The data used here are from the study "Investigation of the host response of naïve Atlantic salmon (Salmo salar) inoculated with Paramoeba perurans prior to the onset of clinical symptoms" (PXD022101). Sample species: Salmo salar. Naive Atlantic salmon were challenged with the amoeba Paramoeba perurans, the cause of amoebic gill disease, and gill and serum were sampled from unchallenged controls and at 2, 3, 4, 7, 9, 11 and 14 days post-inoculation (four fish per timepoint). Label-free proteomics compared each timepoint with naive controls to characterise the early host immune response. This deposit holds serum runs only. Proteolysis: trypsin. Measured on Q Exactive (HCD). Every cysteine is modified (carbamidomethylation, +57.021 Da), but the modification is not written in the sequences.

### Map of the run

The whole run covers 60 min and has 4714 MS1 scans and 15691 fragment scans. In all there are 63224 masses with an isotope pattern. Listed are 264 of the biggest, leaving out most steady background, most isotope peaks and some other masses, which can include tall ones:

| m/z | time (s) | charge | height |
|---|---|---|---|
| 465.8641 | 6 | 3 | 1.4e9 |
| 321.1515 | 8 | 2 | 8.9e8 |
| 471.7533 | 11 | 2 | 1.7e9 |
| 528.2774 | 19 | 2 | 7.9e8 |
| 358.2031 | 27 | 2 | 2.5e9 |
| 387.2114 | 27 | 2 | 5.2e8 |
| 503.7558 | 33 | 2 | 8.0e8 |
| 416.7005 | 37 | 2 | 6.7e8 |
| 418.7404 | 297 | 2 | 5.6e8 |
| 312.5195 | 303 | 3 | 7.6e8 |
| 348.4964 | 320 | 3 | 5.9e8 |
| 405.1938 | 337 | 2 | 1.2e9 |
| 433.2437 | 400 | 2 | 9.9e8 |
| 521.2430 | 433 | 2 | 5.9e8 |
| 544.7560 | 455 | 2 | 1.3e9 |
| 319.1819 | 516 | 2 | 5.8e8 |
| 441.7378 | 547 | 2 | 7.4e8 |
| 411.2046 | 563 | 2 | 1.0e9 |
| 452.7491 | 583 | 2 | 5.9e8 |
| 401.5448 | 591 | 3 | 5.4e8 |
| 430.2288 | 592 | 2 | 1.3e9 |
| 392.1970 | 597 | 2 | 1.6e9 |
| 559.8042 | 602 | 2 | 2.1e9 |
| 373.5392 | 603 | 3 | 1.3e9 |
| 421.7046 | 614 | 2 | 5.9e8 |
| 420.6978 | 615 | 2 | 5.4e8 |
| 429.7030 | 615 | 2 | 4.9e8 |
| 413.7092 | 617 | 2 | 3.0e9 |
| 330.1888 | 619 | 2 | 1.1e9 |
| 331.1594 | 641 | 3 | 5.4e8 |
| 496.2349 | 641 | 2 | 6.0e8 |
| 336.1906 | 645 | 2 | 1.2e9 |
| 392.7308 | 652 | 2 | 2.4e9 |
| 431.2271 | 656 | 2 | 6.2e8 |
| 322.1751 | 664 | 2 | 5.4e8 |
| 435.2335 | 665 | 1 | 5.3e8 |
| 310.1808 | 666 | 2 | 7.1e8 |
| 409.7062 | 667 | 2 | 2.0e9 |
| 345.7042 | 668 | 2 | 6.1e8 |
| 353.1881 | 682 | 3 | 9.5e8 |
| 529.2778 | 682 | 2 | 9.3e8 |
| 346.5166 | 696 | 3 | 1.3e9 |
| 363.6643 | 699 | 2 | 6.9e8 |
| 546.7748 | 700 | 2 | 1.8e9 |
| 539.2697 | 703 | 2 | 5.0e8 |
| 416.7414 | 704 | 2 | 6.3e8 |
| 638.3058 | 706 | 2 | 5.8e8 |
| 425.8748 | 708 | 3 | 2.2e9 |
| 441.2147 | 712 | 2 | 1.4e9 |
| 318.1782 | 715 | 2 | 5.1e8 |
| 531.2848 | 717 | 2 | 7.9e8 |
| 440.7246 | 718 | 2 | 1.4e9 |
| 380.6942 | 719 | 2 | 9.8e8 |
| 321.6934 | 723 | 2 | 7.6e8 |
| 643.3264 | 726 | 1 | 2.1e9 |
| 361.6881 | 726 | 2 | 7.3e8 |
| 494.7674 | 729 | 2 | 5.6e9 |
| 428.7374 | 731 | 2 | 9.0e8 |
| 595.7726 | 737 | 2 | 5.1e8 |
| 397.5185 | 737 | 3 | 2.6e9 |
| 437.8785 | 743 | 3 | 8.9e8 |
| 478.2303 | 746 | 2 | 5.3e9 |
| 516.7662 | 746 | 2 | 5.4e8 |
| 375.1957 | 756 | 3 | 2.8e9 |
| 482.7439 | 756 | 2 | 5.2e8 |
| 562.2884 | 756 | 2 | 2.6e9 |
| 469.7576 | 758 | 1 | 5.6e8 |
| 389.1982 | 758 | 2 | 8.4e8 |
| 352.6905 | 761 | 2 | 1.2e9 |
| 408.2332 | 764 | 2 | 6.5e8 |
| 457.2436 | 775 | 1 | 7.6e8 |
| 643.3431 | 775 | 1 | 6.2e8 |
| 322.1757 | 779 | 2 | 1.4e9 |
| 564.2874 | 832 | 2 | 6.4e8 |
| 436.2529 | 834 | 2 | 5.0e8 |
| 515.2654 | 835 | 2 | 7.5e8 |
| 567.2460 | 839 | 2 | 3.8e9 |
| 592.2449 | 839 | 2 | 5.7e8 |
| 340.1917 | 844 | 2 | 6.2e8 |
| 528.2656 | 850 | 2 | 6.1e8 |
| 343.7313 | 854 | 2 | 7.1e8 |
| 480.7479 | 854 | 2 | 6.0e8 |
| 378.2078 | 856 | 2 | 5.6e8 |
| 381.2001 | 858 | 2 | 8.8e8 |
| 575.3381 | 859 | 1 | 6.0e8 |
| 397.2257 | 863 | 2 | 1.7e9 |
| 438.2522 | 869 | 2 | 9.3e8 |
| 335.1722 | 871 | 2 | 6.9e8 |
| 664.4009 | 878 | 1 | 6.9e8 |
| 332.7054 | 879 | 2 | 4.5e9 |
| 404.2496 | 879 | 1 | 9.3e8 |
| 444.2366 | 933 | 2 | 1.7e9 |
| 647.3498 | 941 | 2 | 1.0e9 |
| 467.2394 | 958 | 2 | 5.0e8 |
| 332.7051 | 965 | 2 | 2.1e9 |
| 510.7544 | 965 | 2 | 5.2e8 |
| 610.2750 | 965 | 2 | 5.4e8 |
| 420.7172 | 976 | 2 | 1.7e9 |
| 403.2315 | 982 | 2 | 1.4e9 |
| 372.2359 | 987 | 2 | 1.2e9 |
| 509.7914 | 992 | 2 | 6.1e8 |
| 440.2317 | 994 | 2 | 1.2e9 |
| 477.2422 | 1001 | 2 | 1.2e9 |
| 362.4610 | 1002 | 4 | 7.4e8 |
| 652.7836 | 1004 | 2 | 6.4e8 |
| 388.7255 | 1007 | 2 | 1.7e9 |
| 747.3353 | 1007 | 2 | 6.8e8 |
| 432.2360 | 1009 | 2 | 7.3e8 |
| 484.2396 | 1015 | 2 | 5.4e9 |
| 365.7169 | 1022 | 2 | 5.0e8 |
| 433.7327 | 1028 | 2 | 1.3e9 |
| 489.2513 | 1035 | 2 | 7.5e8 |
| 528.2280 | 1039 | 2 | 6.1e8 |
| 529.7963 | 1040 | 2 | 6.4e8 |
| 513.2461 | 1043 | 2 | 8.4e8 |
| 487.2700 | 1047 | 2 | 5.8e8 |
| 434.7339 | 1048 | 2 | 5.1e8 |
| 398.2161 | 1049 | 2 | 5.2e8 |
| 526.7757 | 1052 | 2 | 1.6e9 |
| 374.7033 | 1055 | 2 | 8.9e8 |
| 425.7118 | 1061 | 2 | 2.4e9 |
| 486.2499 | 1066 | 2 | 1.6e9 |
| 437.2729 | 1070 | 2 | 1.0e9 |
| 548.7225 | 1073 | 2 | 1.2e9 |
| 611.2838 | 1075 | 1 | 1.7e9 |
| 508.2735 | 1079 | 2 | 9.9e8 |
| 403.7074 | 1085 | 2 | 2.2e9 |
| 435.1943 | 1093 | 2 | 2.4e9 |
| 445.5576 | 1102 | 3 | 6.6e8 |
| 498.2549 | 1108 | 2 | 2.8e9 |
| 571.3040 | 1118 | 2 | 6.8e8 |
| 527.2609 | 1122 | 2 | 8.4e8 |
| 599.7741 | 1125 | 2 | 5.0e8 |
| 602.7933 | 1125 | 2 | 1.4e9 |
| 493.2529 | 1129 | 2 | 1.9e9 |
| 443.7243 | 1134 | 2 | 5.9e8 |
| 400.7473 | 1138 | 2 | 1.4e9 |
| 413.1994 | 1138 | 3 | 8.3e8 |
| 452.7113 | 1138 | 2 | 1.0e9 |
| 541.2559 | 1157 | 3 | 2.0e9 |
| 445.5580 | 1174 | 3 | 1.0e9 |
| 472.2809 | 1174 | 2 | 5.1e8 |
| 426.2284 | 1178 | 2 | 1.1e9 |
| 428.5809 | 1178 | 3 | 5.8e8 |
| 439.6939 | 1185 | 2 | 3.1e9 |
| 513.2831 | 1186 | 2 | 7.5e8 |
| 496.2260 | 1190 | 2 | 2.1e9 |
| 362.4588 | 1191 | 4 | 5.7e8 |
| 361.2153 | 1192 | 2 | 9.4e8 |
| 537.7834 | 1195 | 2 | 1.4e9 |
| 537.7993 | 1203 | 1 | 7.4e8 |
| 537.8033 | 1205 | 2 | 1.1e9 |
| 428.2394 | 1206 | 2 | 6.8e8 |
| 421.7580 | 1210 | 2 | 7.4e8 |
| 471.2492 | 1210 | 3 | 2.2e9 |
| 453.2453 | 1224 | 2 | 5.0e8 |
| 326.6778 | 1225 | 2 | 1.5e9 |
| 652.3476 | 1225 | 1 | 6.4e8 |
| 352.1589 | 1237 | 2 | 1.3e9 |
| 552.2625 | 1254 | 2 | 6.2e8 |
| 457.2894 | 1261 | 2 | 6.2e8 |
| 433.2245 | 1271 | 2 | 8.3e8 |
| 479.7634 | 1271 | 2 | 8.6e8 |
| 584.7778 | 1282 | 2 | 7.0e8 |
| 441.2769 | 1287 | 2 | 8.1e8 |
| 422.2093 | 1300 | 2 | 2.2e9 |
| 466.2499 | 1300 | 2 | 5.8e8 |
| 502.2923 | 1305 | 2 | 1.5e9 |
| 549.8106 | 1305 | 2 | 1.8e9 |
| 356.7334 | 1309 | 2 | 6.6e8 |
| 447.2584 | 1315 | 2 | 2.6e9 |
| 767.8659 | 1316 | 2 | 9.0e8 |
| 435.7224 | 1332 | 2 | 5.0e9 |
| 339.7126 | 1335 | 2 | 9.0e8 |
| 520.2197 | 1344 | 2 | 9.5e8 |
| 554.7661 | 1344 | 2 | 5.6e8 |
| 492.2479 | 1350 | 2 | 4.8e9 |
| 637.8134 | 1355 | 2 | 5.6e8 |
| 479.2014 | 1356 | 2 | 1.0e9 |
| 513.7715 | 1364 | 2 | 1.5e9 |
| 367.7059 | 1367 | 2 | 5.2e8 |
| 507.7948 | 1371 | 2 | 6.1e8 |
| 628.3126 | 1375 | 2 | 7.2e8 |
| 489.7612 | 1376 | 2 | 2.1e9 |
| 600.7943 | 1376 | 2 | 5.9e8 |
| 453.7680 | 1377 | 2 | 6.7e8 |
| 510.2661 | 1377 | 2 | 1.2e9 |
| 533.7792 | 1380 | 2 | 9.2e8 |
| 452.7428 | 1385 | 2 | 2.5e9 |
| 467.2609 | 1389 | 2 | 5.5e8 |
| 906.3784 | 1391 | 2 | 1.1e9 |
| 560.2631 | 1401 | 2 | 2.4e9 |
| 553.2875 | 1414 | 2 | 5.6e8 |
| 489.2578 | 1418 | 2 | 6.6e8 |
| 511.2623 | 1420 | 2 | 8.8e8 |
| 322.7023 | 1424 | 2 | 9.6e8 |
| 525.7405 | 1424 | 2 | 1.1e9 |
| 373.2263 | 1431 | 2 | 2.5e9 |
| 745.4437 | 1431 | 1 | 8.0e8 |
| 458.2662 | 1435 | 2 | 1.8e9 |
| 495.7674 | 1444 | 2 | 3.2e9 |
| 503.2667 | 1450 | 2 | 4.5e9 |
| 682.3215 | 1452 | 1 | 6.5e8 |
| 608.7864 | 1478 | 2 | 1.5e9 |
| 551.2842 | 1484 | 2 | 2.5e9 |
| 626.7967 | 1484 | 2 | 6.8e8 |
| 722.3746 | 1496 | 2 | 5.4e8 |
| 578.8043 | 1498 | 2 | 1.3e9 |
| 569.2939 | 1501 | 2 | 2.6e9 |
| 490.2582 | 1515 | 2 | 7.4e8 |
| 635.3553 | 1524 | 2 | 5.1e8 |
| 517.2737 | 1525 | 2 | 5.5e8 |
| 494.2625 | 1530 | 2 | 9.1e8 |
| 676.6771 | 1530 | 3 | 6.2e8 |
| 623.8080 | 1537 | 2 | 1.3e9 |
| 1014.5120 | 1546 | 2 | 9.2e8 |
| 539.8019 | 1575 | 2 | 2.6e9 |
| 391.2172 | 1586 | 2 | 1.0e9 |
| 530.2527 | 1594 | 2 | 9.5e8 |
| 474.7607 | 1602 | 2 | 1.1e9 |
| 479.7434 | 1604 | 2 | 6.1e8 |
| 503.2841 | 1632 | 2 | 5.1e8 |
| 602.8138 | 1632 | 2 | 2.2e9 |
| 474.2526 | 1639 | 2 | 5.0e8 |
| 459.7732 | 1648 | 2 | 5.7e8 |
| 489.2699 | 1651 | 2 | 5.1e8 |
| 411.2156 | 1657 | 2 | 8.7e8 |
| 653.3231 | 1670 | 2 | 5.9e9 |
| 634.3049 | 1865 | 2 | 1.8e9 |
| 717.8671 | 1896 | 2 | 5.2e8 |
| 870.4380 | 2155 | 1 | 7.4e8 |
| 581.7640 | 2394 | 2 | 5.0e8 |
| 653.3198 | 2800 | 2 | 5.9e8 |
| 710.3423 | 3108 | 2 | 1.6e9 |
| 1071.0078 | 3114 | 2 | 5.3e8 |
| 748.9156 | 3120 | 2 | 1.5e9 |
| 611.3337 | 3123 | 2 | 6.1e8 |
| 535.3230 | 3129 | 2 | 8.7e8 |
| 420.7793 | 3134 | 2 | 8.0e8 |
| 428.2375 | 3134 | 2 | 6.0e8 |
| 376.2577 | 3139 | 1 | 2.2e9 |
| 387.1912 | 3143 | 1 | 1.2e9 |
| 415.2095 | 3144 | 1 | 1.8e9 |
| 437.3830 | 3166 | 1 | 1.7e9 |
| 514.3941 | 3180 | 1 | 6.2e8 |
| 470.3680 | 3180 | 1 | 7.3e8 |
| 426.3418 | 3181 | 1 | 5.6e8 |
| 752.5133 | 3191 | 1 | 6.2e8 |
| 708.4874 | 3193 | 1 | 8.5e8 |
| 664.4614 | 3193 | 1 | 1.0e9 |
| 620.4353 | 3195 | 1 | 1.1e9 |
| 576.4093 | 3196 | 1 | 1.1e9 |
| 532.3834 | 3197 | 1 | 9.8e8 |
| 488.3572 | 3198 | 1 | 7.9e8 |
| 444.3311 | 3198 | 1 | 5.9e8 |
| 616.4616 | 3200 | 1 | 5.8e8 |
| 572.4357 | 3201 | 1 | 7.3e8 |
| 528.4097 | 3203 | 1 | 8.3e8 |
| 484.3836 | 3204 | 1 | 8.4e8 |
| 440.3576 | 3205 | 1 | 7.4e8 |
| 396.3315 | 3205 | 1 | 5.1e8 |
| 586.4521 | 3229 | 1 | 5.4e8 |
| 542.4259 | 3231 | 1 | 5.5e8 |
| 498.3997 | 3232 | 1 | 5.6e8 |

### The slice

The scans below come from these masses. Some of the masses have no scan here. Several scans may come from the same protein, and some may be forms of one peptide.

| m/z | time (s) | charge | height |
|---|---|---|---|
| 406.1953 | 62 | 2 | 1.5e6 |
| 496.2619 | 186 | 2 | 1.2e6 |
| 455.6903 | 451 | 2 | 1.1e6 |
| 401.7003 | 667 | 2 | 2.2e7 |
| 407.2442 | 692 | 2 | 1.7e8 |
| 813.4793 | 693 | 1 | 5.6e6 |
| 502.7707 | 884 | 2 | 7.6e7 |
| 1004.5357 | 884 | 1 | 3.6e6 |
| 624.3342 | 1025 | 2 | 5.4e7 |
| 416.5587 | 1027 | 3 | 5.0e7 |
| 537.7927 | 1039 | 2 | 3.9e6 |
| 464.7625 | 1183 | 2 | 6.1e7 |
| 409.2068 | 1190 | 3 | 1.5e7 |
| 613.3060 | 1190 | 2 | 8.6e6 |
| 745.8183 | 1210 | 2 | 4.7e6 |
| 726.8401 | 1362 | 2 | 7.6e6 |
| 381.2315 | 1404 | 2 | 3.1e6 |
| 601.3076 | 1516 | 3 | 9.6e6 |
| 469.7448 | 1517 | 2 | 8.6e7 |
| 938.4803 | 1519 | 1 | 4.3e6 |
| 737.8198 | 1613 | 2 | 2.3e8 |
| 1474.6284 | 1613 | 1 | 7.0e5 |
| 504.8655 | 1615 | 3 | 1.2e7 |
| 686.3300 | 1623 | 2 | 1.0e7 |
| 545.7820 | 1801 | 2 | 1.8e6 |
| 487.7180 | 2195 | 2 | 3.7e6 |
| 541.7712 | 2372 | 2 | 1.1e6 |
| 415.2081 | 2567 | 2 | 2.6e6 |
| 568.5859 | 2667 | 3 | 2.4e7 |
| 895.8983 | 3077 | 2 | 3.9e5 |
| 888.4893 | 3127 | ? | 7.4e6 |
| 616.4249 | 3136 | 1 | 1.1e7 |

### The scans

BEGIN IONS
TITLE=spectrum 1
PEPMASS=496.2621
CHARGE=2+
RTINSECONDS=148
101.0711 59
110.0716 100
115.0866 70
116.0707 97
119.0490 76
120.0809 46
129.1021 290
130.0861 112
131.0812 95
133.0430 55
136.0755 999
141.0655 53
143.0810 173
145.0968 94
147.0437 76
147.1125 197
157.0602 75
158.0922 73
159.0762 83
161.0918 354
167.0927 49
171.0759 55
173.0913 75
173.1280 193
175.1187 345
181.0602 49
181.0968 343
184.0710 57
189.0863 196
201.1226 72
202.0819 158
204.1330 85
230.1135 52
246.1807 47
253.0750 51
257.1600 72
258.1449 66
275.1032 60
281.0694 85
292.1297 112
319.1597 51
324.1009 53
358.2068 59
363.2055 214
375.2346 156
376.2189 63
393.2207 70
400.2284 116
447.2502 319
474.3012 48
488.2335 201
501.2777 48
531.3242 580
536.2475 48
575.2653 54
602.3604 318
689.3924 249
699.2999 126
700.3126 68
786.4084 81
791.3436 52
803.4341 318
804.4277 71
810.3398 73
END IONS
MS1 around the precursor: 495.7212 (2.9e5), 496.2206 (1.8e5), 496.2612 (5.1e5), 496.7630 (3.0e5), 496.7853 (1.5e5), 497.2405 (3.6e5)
Labelled peaks:
175.1187	y1
375.2346	y3
474.3012	y4
531.3242	y5
602.3604	y6
689.3924	y7
803.4341	y8
189.0863	b2
158.0922	y1-NH3
257.1600	y2-NH3
358.2068	y3-NH3
786.4084	y8-NH3
171.0759	b2-H2O
161.0918	a2
258.1449	GVT internal
Leading candidate: TSNSAGVTVR
P(correct): 99%
Protein: Phosphatidylcholine-sterol acyltransferase (lcat, A0A1S3KMB6)

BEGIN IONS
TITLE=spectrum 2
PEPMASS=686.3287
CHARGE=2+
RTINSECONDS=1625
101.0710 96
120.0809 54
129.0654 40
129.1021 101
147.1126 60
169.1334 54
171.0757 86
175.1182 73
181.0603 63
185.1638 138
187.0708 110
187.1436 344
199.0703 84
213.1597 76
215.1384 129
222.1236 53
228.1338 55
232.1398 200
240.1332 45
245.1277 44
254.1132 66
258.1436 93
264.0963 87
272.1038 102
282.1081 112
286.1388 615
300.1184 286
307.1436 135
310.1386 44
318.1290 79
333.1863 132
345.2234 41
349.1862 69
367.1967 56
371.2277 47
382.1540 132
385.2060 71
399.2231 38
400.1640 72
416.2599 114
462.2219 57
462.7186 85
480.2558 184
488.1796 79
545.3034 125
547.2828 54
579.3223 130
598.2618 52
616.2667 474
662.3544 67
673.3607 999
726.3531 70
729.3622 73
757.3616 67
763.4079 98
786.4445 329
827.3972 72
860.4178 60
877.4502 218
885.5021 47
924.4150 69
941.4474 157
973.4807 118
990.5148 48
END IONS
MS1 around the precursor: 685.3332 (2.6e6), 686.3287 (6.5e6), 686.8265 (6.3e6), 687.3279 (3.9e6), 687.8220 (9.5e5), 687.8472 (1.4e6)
Labelled peaks:
175.1182	y1
232.1398	y2
333.1863	y3
480.2558	y4
579.3223	y5
726.3531	y6
827.3972	y7
941.4474	y8
318.1290	b3
662.3544	y6-CH4SO
763.4079	y7-CH4SO
877.4502	y8-CH4SO
924.4150	y8-NH3
462.2219	y8-H2O²⁺
462.7186	y8-NH3²⁺
199.0703	b2-H2O
300.1184	b3-H2O
120.0809	Imm-F
Leading candidate: ESTINTM[Oxidation]VFTGR
P(correct): 99%
Protein: Antithrombin-III (antithrombin, Q9PTA8)

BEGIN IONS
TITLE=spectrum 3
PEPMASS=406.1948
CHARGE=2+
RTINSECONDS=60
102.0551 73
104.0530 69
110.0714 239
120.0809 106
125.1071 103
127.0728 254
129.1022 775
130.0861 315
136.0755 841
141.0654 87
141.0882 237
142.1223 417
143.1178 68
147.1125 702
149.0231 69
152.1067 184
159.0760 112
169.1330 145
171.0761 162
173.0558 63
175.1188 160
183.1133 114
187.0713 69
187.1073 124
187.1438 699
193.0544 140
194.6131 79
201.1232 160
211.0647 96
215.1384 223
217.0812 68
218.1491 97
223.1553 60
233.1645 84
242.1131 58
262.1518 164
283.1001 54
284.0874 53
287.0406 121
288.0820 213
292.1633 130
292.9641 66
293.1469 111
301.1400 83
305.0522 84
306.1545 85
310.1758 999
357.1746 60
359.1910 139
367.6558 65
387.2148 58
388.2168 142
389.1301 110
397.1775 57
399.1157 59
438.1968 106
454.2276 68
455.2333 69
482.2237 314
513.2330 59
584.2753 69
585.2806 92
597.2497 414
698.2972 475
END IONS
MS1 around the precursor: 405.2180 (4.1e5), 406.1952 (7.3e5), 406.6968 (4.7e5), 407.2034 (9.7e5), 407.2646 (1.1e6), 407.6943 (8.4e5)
Labelled peaks:
147.1125	y1
310.1758	y2
482.2237	y4
597.2497	y5
698.2972	y6
215.1384	b2
129.1022	y1-H2O
130.0861	y1-NH3
292.1633	y2-H2O
293.1469	y2-NH3
187.1438	a2
173.0558	DG internal
217.0812	TD internal
288.0820	DGD internal
389.1301	TDGD internal
136.0755	Imm-Y
Leading candidate: LTDGDYK
P(correct): 98%
Protein: Vitamin K-dependent protein S isoform X1 (LOC106612582, A0A1S3SYC9)

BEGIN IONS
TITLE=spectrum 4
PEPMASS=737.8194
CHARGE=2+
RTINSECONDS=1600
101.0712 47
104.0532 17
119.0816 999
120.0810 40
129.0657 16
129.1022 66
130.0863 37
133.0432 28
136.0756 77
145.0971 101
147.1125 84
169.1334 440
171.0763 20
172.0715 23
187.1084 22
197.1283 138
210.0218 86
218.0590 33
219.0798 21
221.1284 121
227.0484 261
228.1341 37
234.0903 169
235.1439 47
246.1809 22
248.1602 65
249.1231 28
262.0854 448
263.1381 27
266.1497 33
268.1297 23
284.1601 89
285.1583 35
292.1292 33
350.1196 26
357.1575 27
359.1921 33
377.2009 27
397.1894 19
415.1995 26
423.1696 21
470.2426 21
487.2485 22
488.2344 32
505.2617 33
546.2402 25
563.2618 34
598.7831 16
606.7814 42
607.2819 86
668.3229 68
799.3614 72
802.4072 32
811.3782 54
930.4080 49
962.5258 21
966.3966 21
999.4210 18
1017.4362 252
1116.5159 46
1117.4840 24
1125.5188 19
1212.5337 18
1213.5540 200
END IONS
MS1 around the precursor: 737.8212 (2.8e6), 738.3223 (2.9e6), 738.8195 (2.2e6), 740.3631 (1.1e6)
Labelled peaks:
147.1125	y1
248.1602	y2
377.2009	y3
505.2617	y4
668.3229	y5
799.3614	y6
930.4080	y7
1017.4362	y8
1116.5159	y9
1213.5540	y10
607.2819	y10²⁺
262.0854	b2
129.1022	y1-H2O
130.0863	y1-NH3
359.1921	y3-H2O
487.2485	y4-H2O
488.2344	y4-NH3
999.4210	y8-H2O
234.0903	a2
266.1497	PVS-H2O internal
284.1601	PVS internal
350.1196	SMM internal
357.1575	CPV internal
415.1995	PVSM internal
423.1696	MYQ internal
546.2402	PVSMM internal
101.0712	Imm-Q
104.0532	Imm-M
133.0432	Imm-C(cam)
136.0756	Imm-Y
Leading candidate: TCPVSMMYQETK
P(correct): 99%
Protein: Antithrombin-III (antithrombin, Q9PTA8)

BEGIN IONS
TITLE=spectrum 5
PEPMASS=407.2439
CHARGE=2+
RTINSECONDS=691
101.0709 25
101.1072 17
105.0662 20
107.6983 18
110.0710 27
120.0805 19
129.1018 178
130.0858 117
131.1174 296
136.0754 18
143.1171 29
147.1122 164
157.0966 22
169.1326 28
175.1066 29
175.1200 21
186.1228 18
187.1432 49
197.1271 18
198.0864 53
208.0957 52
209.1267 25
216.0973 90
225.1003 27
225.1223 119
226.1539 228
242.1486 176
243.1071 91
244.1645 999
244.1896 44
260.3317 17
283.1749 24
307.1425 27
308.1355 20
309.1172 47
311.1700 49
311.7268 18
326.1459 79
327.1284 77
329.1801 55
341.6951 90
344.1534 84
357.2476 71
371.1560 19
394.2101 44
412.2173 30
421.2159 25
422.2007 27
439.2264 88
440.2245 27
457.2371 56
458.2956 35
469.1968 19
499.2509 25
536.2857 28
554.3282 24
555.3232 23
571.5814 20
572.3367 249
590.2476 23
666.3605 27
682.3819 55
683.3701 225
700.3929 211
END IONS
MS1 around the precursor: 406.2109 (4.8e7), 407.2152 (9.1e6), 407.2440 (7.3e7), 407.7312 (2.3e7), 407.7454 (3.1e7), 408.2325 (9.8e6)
Labelled peaks:
147.1122	y1
244.1645	y2
357.2476	y3
458.2956	y4
572.3367	y5
700.3929	y6
242.1486	b2
457.2371	b4
129.1018	y1-H2O
130.0858	y1-NH3
226.1539	y2-H2O
554.3282	y5-H2O
682.3819	y6-H2O
683.3701	y6-NH3
341.6951	y6-H2O²⁺
225.1223	b2-NH3
439.2264	b4-H2O
198.0864	NT-H2O internal
216.0973	NT internal
243.1071	QN internal
311.1700	NTL-H2O internal
326.1459	QNT-H2O internal
329.1801	NTL internal
344.1534	QNT internal
101.0709	Imm-Q
101.1072	Imm-K
Leading candidate: IQNTLPK
P(correct): 99%
Protein: Antithrombin-III (antithrombin, Q9PTA8)

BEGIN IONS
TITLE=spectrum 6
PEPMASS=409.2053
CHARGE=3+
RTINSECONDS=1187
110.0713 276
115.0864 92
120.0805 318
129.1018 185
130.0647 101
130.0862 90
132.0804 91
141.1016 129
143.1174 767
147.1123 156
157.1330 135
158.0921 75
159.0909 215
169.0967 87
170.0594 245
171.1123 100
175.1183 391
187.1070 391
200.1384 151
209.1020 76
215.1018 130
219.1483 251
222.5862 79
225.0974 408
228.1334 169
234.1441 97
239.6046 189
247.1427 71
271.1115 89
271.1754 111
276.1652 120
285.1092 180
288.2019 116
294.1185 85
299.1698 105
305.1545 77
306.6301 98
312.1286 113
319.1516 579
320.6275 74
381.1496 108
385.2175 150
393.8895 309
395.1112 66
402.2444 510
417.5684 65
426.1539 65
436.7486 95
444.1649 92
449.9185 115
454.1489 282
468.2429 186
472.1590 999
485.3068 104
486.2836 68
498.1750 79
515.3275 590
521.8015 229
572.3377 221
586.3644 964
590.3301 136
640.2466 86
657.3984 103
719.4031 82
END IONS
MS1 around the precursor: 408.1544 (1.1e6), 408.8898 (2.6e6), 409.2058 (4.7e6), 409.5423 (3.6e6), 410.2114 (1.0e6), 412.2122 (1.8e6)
Labelled peaks:
175.1183	y1
288.2019	y2
402.2444	y3
515.3275	y4
586.3644	y5
657.3984	y6
225.0974	b2
312.1286	b3
472.1590	b4
285.1092	b5²⁺
640.2466	b6
320.6275	b6²⁺
158.0921	y1-NH3
271.1754	y2-NH3
385.2175	y3-NH3
294.1185	b3-H2O
454.1489	b4-H2O
444.1649	a4
141.1016	PA-CO internal
169.0967	PA internal
200.1384	LN-CO internal
228.1334	LN internal
299.1698	ALN internal
110.0713	Imm-H
Leading candidate: SHSCPAALNIR
P(correct): 90%
Protein: Vitamin K-dependent protein S isoform X1 (LOC106612582, A0A1S3SYC9)

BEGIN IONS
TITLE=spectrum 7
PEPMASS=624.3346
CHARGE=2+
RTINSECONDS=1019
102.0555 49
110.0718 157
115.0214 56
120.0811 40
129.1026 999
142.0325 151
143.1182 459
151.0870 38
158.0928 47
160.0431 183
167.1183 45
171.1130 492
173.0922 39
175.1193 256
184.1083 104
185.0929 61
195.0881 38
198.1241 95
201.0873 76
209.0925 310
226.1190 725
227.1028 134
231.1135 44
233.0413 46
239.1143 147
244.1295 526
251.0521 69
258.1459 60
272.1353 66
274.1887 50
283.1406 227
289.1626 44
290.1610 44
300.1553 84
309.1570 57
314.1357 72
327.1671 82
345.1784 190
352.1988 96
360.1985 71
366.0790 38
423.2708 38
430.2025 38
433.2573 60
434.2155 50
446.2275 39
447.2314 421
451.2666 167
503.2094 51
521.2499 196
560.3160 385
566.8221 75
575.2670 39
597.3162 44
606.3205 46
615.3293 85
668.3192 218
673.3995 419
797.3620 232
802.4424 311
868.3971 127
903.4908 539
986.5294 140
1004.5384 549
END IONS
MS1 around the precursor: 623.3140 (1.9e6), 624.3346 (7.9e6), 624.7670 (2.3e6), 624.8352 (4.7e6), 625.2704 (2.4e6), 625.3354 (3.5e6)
Labelled peaks:
175.1193	y1
289.1626	y2
360.1985	y3
447.2314	y4
560.3160	y5
673.3995	y6
802.4424	y7
903.4908	y8
1004.5384	y9
566.8221	y10²⁺
244.1295	b2
345.1784	b3
446.2275	b4
575.2670	b5
158.0928	y1-NH3
272.1353	y2-NH3
430.2025	y4-NH3
986.5294	y9-H2O
226.1190	b2-H2O
227.1028	b2-NH3
327.1671	b3-H2O
615.3293	p-H2O²⁺
102.0555	Imm-E
Leading candidate: DKTTELISANR
P(correct): 99%
Protein: Antithrombin-III (antithrombin, Q9PTA8)

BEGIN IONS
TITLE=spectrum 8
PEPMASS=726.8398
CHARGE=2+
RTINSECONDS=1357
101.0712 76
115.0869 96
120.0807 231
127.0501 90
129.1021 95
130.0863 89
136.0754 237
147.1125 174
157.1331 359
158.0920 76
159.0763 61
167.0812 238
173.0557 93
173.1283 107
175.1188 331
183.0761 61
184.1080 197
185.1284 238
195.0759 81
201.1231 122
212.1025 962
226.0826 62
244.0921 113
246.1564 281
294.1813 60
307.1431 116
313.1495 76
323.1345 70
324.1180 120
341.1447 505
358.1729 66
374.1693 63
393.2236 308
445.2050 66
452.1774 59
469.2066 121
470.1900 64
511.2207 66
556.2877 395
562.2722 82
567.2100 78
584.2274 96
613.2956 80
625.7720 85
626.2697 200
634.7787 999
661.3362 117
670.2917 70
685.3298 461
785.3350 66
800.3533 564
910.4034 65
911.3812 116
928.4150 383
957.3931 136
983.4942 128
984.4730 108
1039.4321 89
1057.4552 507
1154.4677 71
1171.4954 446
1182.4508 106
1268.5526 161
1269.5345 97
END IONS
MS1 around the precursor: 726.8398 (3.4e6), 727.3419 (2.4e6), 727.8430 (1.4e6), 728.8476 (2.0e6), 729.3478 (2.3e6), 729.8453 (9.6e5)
Labelled peaks:
175.1188	y1
246.1564	y2
393.2236	y3
556.2877	y4
685.3298	y5
800.3533	y6
928.4150	y7
1057.4552	y8
1171.4954	y9
1268.5526	y10
634.7787	y10²⁺
670.2917	y11²⁺
185.1284	b2
158.0920	y1-NH3
910.4034	y7-H2O
911.3812	y7-NH3
1154.4677	y9-NH3
625.7720	y10-H2O²⁺
626.2697	y10-NH3²⁺
157.1331	a2
184.1080	PN-CO internal
212.1025	PN internal
226.0826	NE-H2O internal
244.0921	NE internal
323.1345	PNE-H2O internal
341.1447	PNE internal
469.2066	PNEQ internal
511.2207	EYFA internal
584.2274	PNEQD internal
101.0712	Imm-Q
120.0807	Imm-F
136.0754	Imm-Y
Leading candidate: IAPNEQDEYFAR
P(correct): 99%
Protein: a variant or close relative of Phosphatidylcholine-sterol acyltransferase (lcat, A0A1S3KMB6)

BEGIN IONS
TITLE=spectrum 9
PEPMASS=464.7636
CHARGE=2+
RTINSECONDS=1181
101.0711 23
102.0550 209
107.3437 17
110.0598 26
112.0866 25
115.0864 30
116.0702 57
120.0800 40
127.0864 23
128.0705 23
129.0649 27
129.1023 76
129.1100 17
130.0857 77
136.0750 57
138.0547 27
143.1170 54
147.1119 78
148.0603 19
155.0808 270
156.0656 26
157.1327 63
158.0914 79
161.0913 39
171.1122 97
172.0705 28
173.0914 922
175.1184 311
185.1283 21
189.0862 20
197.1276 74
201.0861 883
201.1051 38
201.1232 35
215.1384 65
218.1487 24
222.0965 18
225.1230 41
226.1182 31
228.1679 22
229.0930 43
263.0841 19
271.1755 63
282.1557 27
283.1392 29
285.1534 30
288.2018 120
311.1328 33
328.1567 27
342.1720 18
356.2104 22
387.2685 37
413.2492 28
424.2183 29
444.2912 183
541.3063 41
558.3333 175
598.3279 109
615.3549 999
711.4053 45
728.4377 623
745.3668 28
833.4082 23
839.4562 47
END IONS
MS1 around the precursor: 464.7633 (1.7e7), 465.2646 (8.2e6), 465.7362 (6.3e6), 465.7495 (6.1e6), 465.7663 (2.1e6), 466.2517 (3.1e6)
Labelled peaks:
175.1184	y1
288.2018	y2
387.2685	y3
444.2912	y4
558.3333	y5
615.3549	y6
728.4377	y7
201.0861	b2
158.0914	y1-NH3
271.1755	y2-NH3
541.3063	y5-NH3
598.3279	y6-NH3
711.4053	y7-NH3
356.2104	y7-NH3²⁺
173.0914	a2
143.1170	IG-CO internal
171.1122	IG internal
172.0705	GN internal
229.0930	GNG internal
285.1534	IGN internal
102.0550	Imm-E
112.0866	Imm-R-NH3
Leading candidate: AEIGNGVLR
P(correct): 99%
Protein: Vitamin K-dependent protein S isoform X1 (LOC106612582, A0A1S3SYC9)

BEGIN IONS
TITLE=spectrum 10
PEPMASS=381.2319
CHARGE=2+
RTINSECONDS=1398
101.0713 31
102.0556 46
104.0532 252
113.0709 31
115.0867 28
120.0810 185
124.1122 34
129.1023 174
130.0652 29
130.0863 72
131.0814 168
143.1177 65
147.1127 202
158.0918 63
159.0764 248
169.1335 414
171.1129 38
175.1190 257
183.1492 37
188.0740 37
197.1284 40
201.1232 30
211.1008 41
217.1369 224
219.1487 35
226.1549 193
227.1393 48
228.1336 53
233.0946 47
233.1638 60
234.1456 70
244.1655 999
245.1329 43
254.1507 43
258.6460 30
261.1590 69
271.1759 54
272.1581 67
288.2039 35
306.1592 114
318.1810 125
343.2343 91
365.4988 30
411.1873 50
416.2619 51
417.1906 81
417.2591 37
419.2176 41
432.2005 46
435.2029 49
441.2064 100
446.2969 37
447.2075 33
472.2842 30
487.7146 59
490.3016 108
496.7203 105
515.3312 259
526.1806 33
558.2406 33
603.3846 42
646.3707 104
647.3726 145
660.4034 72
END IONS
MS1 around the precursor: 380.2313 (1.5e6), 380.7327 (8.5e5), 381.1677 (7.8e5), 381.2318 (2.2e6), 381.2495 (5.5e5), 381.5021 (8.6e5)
Labelled peaks:
147.1127	y1
244.1655	y2
343.2343	y3
490.3016	y4
603.3846	y5
660.4034	y6
159.0764	b2
272.1581	b3
129.1023	y1-H2O
130.0863	y1-NH3
226.1549	y2-H2O
227.1393	y2-NH3
254.1507	b3-H2O
131.0814	a2
318.1810	GLF internal
120.0810	Imm-F
Leading candidate: TGLFVPK
P(correct): 99%
Protein: Uncharacterized protein isoform X1 (LOC106578645, A0A1S3NCL7)

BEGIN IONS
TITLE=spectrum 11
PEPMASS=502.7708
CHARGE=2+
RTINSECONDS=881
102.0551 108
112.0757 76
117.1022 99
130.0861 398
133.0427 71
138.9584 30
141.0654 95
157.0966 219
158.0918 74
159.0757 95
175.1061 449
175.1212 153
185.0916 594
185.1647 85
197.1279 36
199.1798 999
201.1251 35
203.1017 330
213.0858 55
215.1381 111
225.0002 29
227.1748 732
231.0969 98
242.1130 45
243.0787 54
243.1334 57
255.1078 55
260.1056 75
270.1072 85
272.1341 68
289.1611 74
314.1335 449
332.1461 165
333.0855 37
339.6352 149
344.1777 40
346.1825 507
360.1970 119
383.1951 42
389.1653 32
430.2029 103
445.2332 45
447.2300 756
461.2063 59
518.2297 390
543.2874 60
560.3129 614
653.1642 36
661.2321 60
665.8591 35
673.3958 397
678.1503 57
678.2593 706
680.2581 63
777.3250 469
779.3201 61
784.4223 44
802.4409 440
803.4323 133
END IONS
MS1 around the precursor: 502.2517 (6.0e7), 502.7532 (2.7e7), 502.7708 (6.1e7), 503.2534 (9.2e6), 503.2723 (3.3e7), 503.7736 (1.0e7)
Relative to scan 7, the neutral mass is about 243.13 Da lighter. Shared peaks include that scan's y1, y2, y3, y4, y5, y6 and y7. Moved by the same mass: scan 7's b4 to 203.1017 (b2 here), b5 to 332.1461 (b3 here).
Labelled peaks:
175.1212	y1
289.1611	y2
360.1970	y3
447.2300	y4
560.3129	y5
673.3958	y6
802.4409	y7
203.1017	b2
332.1461	b3
445.2332	b4
158.0918	y1-NH3
272.1341	y2-NH3
430.2029	y4-NH3
543.2874	y5-NH3
784.4223	y7-H2O
185.0916	b2-H2O
314.1335	b3-H2O
175.1061	a2
141.0654	SA-H2O internal
159.0757	SA internal
213.0858	TE-H2O internal
215.1381	EL-CO internal
231.0969	TE internal
243.1334	EL internal
344.1777	TEL internal
102.0551	Imm-E
Leading candidate: TTELISANR
P(correct): 99%
Protein: Antithrombin-III (antithrombin, Q9PTA8)
Likely interfering peptide: LLVCGDGGGR (2+, m/z 502.25): b2 227.1748, y4 346.1825, y5 461.2063, y6 518.2297, y7 678.2593, y8 777.3250

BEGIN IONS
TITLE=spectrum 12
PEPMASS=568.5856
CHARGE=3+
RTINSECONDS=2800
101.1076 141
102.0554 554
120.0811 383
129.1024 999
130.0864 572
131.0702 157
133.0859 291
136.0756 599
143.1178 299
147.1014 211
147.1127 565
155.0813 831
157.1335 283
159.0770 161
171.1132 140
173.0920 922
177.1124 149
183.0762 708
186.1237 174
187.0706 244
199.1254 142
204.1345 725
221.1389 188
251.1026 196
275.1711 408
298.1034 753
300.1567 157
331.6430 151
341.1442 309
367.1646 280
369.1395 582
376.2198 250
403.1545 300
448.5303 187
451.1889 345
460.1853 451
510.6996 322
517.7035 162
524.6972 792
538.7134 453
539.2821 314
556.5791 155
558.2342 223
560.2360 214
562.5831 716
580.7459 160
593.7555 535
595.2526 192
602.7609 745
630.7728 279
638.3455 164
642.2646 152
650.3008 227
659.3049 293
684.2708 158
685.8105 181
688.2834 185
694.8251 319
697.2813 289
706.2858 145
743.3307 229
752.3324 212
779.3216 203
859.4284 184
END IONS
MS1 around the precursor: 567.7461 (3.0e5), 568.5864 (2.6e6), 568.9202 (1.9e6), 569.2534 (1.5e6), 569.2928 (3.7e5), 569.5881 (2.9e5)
Labelled peaks: nothing assigned
Leading candidate: no reliable match

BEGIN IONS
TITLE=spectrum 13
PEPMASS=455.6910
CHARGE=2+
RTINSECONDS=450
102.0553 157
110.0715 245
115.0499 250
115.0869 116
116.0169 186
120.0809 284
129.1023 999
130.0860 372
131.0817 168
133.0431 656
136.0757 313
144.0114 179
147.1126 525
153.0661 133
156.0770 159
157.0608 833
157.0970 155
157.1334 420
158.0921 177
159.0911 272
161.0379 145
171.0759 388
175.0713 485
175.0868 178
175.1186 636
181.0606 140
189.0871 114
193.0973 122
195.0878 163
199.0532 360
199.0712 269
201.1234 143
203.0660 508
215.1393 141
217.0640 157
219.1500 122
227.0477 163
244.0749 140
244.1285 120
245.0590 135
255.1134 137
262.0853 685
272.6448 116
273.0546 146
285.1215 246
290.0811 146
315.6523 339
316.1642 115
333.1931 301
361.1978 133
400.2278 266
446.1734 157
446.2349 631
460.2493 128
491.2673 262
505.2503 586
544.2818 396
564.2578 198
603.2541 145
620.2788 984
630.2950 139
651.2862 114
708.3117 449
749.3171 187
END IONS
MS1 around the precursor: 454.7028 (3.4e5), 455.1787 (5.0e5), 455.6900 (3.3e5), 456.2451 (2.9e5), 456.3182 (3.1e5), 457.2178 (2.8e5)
Labelled peaks:
147.1126	y1
333.1931	y2
564.2578	y4
651.2862	y5
708.3117	y6
203.0660	b2
129.1023	y1-H2O
130.0860	y1-NH3
316.1642	y2-NH3
175.0713	a2
133.0431	Imm-C(cam)
159.0911	Imm-W
Leading candidate: SDGSCAWK
P(correct): 99%
Protein: a variant or close relative of Metalloproteinase inhibitor 2 (LOC106606432, A0A1S3S1P2)

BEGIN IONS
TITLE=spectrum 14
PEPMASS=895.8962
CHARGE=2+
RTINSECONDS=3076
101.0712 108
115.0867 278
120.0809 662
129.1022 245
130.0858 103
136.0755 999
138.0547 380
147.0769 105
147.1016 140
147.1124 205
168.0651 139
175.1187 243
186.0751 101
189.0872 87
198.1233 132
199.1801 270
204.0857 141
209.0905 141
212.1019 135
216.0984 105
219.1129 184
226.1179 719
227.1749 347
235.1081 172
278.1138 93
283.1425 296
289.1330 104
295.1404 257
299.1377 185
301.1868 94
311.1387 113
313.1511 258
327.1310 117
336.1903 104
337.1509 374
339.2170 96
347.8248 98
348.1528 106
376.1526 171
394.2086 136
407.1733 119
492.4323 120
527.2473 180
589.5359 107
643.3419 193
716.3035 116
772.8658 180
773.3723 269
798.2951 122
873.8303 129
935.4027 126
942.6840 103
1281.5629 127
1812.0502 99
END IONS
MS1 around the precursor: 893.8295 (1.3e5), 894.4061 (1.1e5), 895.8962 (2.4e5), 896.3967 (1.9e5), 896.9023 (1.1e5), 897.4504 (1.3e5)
Labelled peaks: nothing assigned
Leading candidate: no confident match

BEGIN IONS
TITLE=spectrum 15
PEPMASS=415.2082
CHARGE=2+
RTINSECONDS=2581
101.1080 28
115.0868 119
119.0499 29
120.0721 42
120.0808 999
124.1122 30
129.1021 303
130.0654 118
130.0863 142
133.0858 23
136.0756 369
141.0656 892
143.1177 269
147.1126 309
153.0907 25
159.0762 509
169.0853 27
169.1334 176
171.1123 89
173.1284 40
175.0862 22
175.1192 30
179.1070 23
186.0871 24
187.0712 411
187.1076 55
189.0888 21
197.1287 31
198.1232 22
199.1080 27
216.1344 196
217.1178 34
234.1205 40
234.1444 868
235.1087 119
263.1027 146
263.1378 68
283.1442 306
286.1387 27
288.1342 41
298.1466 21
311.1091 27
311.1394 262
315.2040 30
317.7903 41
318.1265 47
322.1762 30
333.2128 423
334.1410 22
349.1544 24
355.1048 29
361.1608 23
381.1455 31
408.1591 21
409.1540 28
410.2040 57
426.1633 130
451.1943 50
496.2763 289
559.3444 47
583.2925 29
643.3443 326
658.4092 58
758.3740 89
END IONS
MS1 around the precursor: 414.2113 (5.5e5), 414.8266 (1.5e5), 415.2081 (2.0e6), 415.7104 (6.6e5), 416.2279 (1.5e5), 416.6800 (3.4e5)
Labelled peaks:
147.1126	y1
234.1444	y2
333.2128	y3
496.2763	y4
643.3443	y5
322.1762	y5²⁺
758.3740	y6
187.0712	b2
334.1410	b3
129.1021	y1-H2O
130.0863	y1-NH3
216.1344	y2-H2O
217.1178	y2-NH3
315.2040	y3-H2O
159.0762	a2
187.1076	VS internal
235.1087	DF-CO internal
263.1027	DF internal
263.1378	YV internal
283.1442	FY-CO internal
311.1394	FY internal
410.2040	FYV internal
426.1633	DFY internal
101.1080	Imm-K
120.0808	Imm-F
136.0756	Imm-Y
Leading candidate: ADFYVSK
P(correct): 99%
Protein: Antithrombin-III (antithrombin, Q9PTA8)

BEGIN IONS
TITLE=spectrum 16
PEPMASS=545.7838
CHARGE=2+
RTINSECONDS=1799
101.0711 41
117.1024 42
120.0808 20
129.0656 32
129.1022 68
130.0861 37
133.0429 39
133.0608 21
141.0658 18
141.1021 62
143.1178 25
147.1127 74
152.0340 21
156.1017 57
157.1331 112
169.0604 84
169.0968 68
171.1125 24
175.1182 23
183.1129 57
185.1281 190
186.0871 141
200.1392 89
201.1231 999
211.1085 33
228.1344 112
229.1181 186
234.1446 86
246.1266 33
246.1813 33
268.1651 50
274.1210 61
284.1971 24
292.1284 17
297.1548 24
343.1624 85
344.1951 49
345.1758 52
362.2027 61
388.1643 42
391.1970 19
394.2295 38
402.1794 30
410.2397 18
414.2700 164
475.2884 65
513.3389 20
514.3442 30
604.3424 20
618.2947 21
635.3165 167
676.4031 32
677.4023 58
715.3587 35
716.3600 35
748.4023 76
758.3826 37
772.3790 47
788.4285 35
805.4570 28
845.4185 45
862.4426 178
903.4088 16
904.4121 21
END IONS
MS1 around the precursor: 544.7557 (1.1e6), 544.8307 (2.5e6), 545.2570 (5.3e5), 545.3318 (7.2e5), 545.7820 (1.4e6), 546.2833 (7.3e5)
Labelled peaks:
147.1127	y1
234.1446	y2
362.2027	y3
475.2884	y4
635.3165	y5
748.4023	y6
862.4426	y7
229.1181	b2
343.1624	b3
129.1022	y1-H2O
130.0861	y1-NH3
344.1951	y3-H2O
345.1758	y3-NH3
618.2947	y5-NH3
845.4185	y7-NH3
211.1085	b2-H2O
201.1231	a2
200.1392	IN-CO internal
228.1344	IN internal
246.1266	LC-CO internal
274.1210	LC internal
388.1643	NLC internal
402.1794	CLQ internal
101.0711	Imm-Q
133.0429	Imm-C(cam)
Leading candidate: DINLCLQSK
P(correct): 99%
Protein: Pentraxin family member (CRP, B5X672)
Likely interfering peptide: LAVQYVPAVK (2+, m/z 544.33): b2 185.1281, y2 246.1813, b3 284.1971, y4 414.2700, y5 513.3389, y6 676.4031

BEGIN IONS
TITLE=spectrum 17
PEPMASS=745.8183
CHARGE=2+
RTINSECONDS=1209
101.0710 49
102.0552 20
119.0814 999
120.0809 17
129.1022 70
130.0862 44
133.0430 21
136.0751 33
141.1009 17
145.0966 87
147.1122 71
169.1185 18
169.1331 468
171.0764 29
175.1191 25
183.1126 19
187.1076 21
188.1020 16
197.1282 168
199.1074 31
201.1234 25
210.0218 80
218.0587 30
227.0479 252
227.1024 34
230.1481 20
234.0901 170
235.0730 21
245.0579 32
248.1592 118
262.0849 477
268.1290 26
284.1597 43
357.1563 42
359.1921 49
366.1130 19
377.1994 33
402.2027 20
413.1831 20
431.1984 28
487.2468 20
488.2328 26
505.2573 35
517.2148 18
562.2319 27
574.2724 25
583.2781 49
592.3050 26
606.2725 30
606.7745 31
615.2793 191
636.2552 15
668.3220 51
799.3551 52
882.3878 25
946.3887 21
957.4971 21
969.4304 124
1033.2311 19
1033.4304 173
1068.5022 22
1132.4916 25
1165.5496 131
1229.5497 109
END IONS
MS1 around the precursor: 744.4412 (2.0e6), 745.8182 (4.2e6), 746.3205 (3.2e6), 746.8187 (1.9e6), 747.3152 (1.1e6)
Compared with scan 4, this peptide measures about 16.00 Da heavier. The peaks in common include scan 4's b2, y1, y2, y3, y4, y5 and y6. Shifted by that mass, divided by the ion's charge: that scan's y7 to 946.3887, y8 to 1033.4304, y9 to 1132.4916, y10 to 1229.5497, y10²⁺ to 615.2793.
Labelled peaks:
147.1122	y1
248.1592	y2
377.1994	y3
505.2573	y4
668.3220	y5
799.3551	y6
946.3887	y7
1033.4304	y8
517.2148	y8²⁺
1132.4916	y9
1229.5497	y10
615.2793	y10²⁺
262.0849	b2
129.1022	y1-H2O
130.0862	y1-NH3
230.1481	y2-H2O
359.1921	y3-H2O
487.2468	y4-H2O
488.2328	y4-NH3
969.4304	y8-CH4SO
1068.5022	y9-CH4SO
1165.5496	y10-CH4SO
583.2781	y10-CH4SO²⁺
606.2725	y10-H2O²⁺
606.7745	y10-NH3²⁺
234.0901	a2
284.1597	PVS internal
357.1563	CPV internal
366.1130	SM[Oxidation]M internal
562.2319	PVSM[Oxidation]M internal
101.0710	Imm-Q
102.0552	Imm-E
133.0430	Imm-C(cam)
136.0751	Imm-Y
Leading candidate: TCPVSM[Oxidation]MYQETK
P(correct): 98%
Protein: Antithrombin-III (antithrombin, Q9PTA8)

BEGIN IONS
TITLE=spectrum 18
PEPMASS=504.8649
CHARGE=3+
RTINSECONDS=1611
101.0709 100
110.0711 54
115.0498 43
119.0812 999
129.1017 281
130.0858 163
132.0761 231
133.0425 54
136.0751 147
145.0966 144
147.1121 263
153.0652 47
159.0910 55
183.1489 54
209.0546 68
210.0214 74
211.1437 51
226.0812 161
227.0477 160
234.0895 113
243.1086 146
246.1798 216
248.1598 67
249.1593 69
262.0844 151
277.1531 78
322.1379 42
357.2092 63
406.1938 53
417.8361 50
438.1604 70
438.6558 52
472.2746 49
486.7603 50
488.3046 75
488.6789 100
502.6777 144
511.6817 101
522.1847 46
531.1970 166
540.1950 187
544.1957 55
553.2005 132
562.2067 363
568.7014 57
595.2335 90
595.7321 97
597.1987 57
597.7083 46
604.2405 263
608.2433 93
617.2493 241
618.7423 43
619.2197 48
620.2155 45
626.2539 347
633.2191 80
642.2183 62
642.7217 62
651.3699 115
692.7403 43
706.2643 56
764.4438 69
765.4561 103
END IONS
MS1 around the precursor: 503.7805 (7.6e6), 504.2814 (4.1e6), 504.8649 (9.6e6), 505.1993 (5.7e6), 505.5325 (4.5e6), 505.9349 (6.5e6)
Labelled peaks:
147.1121	y1
248.1598	y2
706.2643	y5
626.2539	y10²⁺
417.8361	y10³⁺
262.0844	b2
129.1017	y1-H2O
130.0858	y1-NH3
617.2493	y10-H2O²⁺
234.0895	a2
101.0709	Imm-Q
133.0425	Imm-C(cam)
136.0751	Imm-Y
Leading candidate: TCPVSMMYQETK, carrying a calcium ion in place of two protons (+37.947 Da) at an undetermined site
P(correct): 40%
Protein: Antithrombin-III (antithrombin, Q9PTA8), if the peptide is right

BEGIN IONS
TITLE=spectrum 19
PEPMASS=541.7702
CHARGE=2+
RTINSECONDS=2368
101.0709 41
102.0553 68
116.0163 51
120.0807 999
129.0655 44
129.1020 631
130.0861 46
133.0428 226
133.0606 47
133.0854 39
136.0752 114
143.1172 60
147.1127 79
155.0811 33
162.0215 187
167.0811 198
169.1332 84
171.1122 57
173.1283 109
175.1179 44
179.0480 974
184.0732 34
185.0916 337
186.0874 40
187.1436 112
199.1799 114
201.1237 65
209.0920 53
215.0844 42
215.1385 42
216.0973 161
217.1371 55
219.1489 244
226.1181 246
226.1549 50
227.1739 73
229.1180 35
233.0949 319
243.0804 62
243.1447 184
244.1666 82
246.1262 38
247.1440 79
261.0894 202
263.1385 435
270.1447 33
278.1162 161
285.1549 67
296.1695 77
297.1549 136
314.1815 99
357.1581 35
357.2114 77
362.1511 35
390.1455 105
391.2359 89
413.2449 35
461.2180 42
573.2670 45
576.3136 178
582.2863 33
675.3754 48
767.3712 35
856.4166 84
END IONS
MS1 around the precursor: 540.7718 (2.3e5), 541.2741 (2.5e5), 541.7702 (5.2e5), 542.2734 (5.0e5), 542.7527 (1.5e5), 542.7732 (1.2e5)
Labelled peaks:
263.1385	y2
391.2359	y3
576.3136	y5
675.3754	y6
261.0894	b2
243.0804	b2-H2O
390.1455	b3-H2O
102.0553	a1
233.0949	a2
285.1549	VAN internal
314.1815	ANK internal
120.0807	Imm-F
Leading candidate: EMFVANKPF
P(correct): 98%
Protein: Antithrombin-III (antithrombin, Q9PTA8)

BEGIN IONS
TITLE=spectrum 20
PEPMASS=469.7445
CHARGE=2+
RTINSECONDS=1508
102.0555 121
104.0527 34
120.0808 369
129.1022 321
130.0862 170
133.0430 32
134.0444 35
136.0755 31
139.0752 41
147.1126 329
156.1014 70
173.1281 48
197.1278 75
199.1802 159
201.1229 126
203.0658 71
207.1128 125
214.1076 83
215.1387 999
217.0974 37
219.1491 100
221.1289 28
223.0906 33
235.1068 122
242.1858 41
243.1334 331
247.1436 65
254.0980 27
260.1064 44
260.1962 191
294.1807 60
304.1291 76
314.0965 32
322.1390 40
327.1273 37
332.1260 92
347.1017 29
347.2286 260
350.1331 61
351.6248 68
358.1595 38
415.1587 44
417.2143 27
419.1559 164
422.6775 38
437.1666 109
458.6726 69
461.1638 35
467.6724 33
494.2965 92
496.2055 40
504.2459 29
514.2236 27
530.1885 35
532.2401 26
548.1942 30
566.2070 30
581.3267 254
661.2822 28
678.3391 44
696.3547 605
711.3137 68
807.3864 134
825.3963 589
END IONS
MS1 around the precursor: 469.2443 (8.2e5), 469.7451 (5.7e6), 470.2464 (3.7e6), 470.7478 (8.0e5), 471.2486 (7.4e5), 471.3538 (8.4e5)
Labelled peaks:
147.1126	y1
260.1962	y2
347.2286	y3
494.2965	y4
581.3267	y5
696.3547	y6
825.3963	y7
243.1334	b2
358.1595	b3
129.1022	y1-H2O
130.0862	y1-NH3
242.1858	y2-H2O
678.3391	y6-H2O
807.3864	y7-H2O
661.2822	b6-H2O
215.1387	a2
173.1281	SL-CO internal
201.1229	SL internal
203.0658	DS internal
207.1128	SF-CO internal
217.0974	SF-H2O internal
235.1068	SF internal
304.1291	SFS-H2O internal
322.1390	SFS internal
332.1260	DSF-H2O internal
350.1331	DSF internal
437.1666	DSFS internal
102.0555	Imm-E
120.0808	Imm-F
Leading candidate: IEDSFSLK
P(correct): 99%
Protein: Antithrombin-III (antithrombin, Q9PTA8)

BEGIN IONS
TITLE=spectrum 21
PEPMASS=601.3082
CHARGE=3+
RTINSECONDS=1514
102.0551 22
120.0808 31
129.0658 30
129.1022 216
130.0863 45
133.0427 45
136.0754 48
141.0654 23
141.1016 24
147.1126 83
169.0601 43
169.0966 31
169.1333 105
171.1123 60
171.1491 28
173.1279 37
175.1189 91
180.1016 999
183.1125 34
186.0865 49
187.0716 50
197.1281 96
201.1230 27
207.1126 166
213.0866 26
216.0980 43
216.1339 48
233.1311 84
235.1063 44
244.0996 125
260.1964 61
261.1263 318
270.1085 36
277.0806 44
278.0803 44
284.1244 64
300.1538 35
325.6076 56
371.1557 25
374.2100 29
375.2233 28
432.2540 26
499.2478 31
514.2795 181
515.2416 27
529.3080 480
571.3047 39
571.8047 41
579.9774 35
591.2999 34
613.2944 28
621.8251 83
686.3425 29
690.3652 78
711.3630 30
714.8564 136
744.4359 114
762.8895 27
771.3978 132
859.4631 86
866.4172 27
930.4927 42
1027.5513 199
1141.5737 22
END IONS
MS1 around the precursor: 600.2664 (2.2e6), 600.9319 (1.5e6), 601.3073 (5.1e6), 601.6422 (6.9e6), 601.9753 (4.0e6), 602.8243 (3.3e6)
Labelled peaks:
175.1189	y1
432.2540	y4
529.3080	y5
744.4359	y7
859.4631	y8
930.4927	y9
1027.5513	y10
514.2795	y10²⁺
571.3047	y11²⁺
621.8251	y12²⁺
686.3425	y13²⁺
714.8564	y14²⁺
771.3978	y15²⁺
261.1263	b2
374.2100	b3
762.8895	y15-NH3²⁺
197.1281	b2-CH4SO
711.3630	b7-CH4SO
233.1311	a2
579.9774	p-CH4SO³⁺
284.1244	PAD internal
300.1538	LGE internal
371.1557	PADS internal
499.2478	PADSK internal
102.0551	Imm-E
571.8047	y11²⁺ M+1
Leading candidate: LM[Oxidation]LGETNPADSKPGSIR
P(correct): 99%
Protein: Nucleoside diphosphate kinase (nme1, B5DGC6)

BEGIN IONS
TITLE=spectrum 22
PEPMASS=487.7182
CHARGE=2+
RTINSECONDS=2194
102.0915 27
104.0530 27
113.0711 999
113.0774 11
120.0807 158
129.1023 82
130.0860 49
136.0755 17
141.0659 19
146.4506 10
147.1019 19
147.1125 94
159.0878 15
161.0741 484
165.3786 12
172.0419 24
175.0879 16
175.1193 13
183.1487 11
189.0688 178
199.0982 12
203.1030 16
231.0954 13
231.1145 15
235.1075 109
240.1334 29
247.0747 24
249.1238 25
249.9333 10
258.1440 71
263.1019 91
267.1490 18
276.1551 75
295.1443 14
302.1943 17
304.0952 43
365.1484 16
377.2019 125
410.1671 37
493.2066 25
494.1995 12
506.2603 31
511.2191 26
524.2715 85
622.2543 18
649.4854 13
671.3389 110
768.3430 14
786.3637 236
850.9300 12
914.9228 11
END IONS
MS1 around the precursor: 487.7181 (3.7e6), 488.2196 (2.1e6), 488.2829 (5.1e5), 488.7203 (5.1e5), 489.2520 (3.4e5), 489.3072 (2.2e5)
Labelled peaks:
147.1125	y1
276.1551	y2
377.2019	y3
524.2715	y4
671.3389	y5
786.3637	y6
189.0688	b2
304.0952	b3
129.1023	y1-H2O
130.0860	y1-NH3
258.1440	y2-H2O
506.2603	y4-H2O
161.0741	a2
203.1030	TE-CO internal
231.0954	TE internal
231.1145	FT-H2O internal
235.1075	DF-CO internal
247.0747	MD internal
249.1238	FT internal
263.1019	DF internal
267.1490	FF-CO internal
295.1443	FF internal
410.1671	DFF internal
511.2191	DFFT internal
104.0530	Imm-M
120.0807	Imm-F
Leading candidate: GMDFFTEK
P(correct): 99%
Protein: thiopurine S-methyltransferase (TPMT, B5XCX0)

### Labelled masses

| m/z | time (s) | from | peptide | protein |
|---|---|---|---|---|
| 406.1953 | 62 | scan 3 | LTDGDYK | Vitamin K-dependent protein S isoform X1 (A0A1S3SYC9) |
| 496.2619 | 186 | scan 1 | TSNSAGVTVR | lcat |
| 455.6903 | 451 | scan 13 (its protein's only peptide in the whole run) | SDGSCAWK | a variant or close relative of Metalloproteinase inhibitor 2 (A0A1S3S1P2) (rests on one peptide) |
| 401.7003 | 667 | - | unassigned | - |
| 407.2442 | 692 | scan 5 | IQNTLPK | antithrombin |
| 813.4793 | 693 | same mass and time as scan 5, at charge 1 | IQNTLPK | antithrombin |
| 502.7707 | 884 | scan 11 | TTELISANR | antithrombin |
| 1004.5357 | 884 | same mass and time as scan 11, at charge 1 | TTELISANR | antithrombin |
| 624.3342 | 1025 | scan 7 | DKTTELISANR | antithrombin |
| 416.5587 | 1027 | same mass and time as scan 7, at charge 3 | DKTTELISANR | antithrombin |
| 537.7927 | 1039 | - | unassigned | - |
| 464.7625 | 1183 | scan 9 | AEIGNGVLR | Vitamin K-dependent protein S isoform X1 (A0A1S3SYC9) |
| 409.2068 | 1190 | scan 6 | SHSCPAALNIR | Vitamin K-dependent protein S isoform X1 (A0A1S3SYC9) |
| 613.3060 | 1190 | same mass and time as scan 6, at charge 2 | SHSCPAALNIR | Vitamin K-dependent protein S isoform X1 (A0A1S3SYC9) |
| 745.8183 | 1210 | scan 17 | TCPVSM[Oxidation]MYQETK | antithrombin |
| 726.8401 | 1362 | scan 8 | IAPNEQDEYFAR | a variant or close relative of lcat |
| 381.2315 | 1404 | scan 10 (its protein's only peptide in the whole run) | TGLFVPK | Uncharacterized protein isoform X1 (A0A1S3NCL7) (rests on one peptide) |
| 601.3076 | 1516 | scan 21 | LM[Oxidation]LGETNPADSKPGSIR | nme1 |
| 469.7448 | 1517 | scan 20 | IEDSFSLK | antithrombin |
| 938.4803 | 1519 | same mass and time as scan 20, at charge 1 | IEDSFSLK | antithrombin |
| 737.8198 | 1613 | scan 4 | TCPVSMMYQETK | antithrombin |
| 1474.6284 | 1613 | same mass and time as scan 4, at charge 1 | TCPVSMMYQETK | antithrombin |
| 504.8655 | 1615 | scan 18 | TCPVSMMYQETK plus a calcium ion in place of two protons (+37.947 Da), site not determined (only a guess) | antithrombin, if the peptide is right |
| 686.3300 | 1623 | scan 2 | ESTINTM[Oxidation]VFTGR | antithrombin |
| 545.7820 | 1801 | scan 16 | DINLCLQSK | CRP |
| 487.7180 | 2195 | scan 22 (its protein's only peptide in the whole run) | GMDFFTEK | TPMT (rests on one peptide) |
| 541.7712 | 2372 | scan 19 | EMFVANKPF | antithrombin |
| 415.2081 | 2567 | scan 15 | ADFYVSK | antithrombin |
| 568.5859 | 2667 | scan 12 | unassigned | - |
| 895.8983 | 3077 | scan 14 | unassigned | - |
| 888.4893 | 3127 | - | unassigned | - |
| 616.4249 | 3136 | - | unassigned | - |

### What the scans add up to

- Scans 1 and 8: 2 peptides of Phosphatidylcholine-sterol acyltransferase (lcat, A0A1S3KMB6) or of its close relatives.
- Scans 2, 4, 5, 7, 11, 15, 17, 19 and 20: 8 peptides of Antithrombin-III (antithrombin, Q9PTA8). These scans cover residues 154-164, 217-223, 256-262, 265-276, 345-352, 420-428 and 434-445 of its 452 residues. Scan 18 may belong here too.
- Scans 3, 6 and 9: 3 peptides of Vitamin K-dependent protein S isoform X1 (LOC106612582, A0A1S3SYC9). These scans cover residues 179-187, 357-363 and 415-425 of its 428 residues.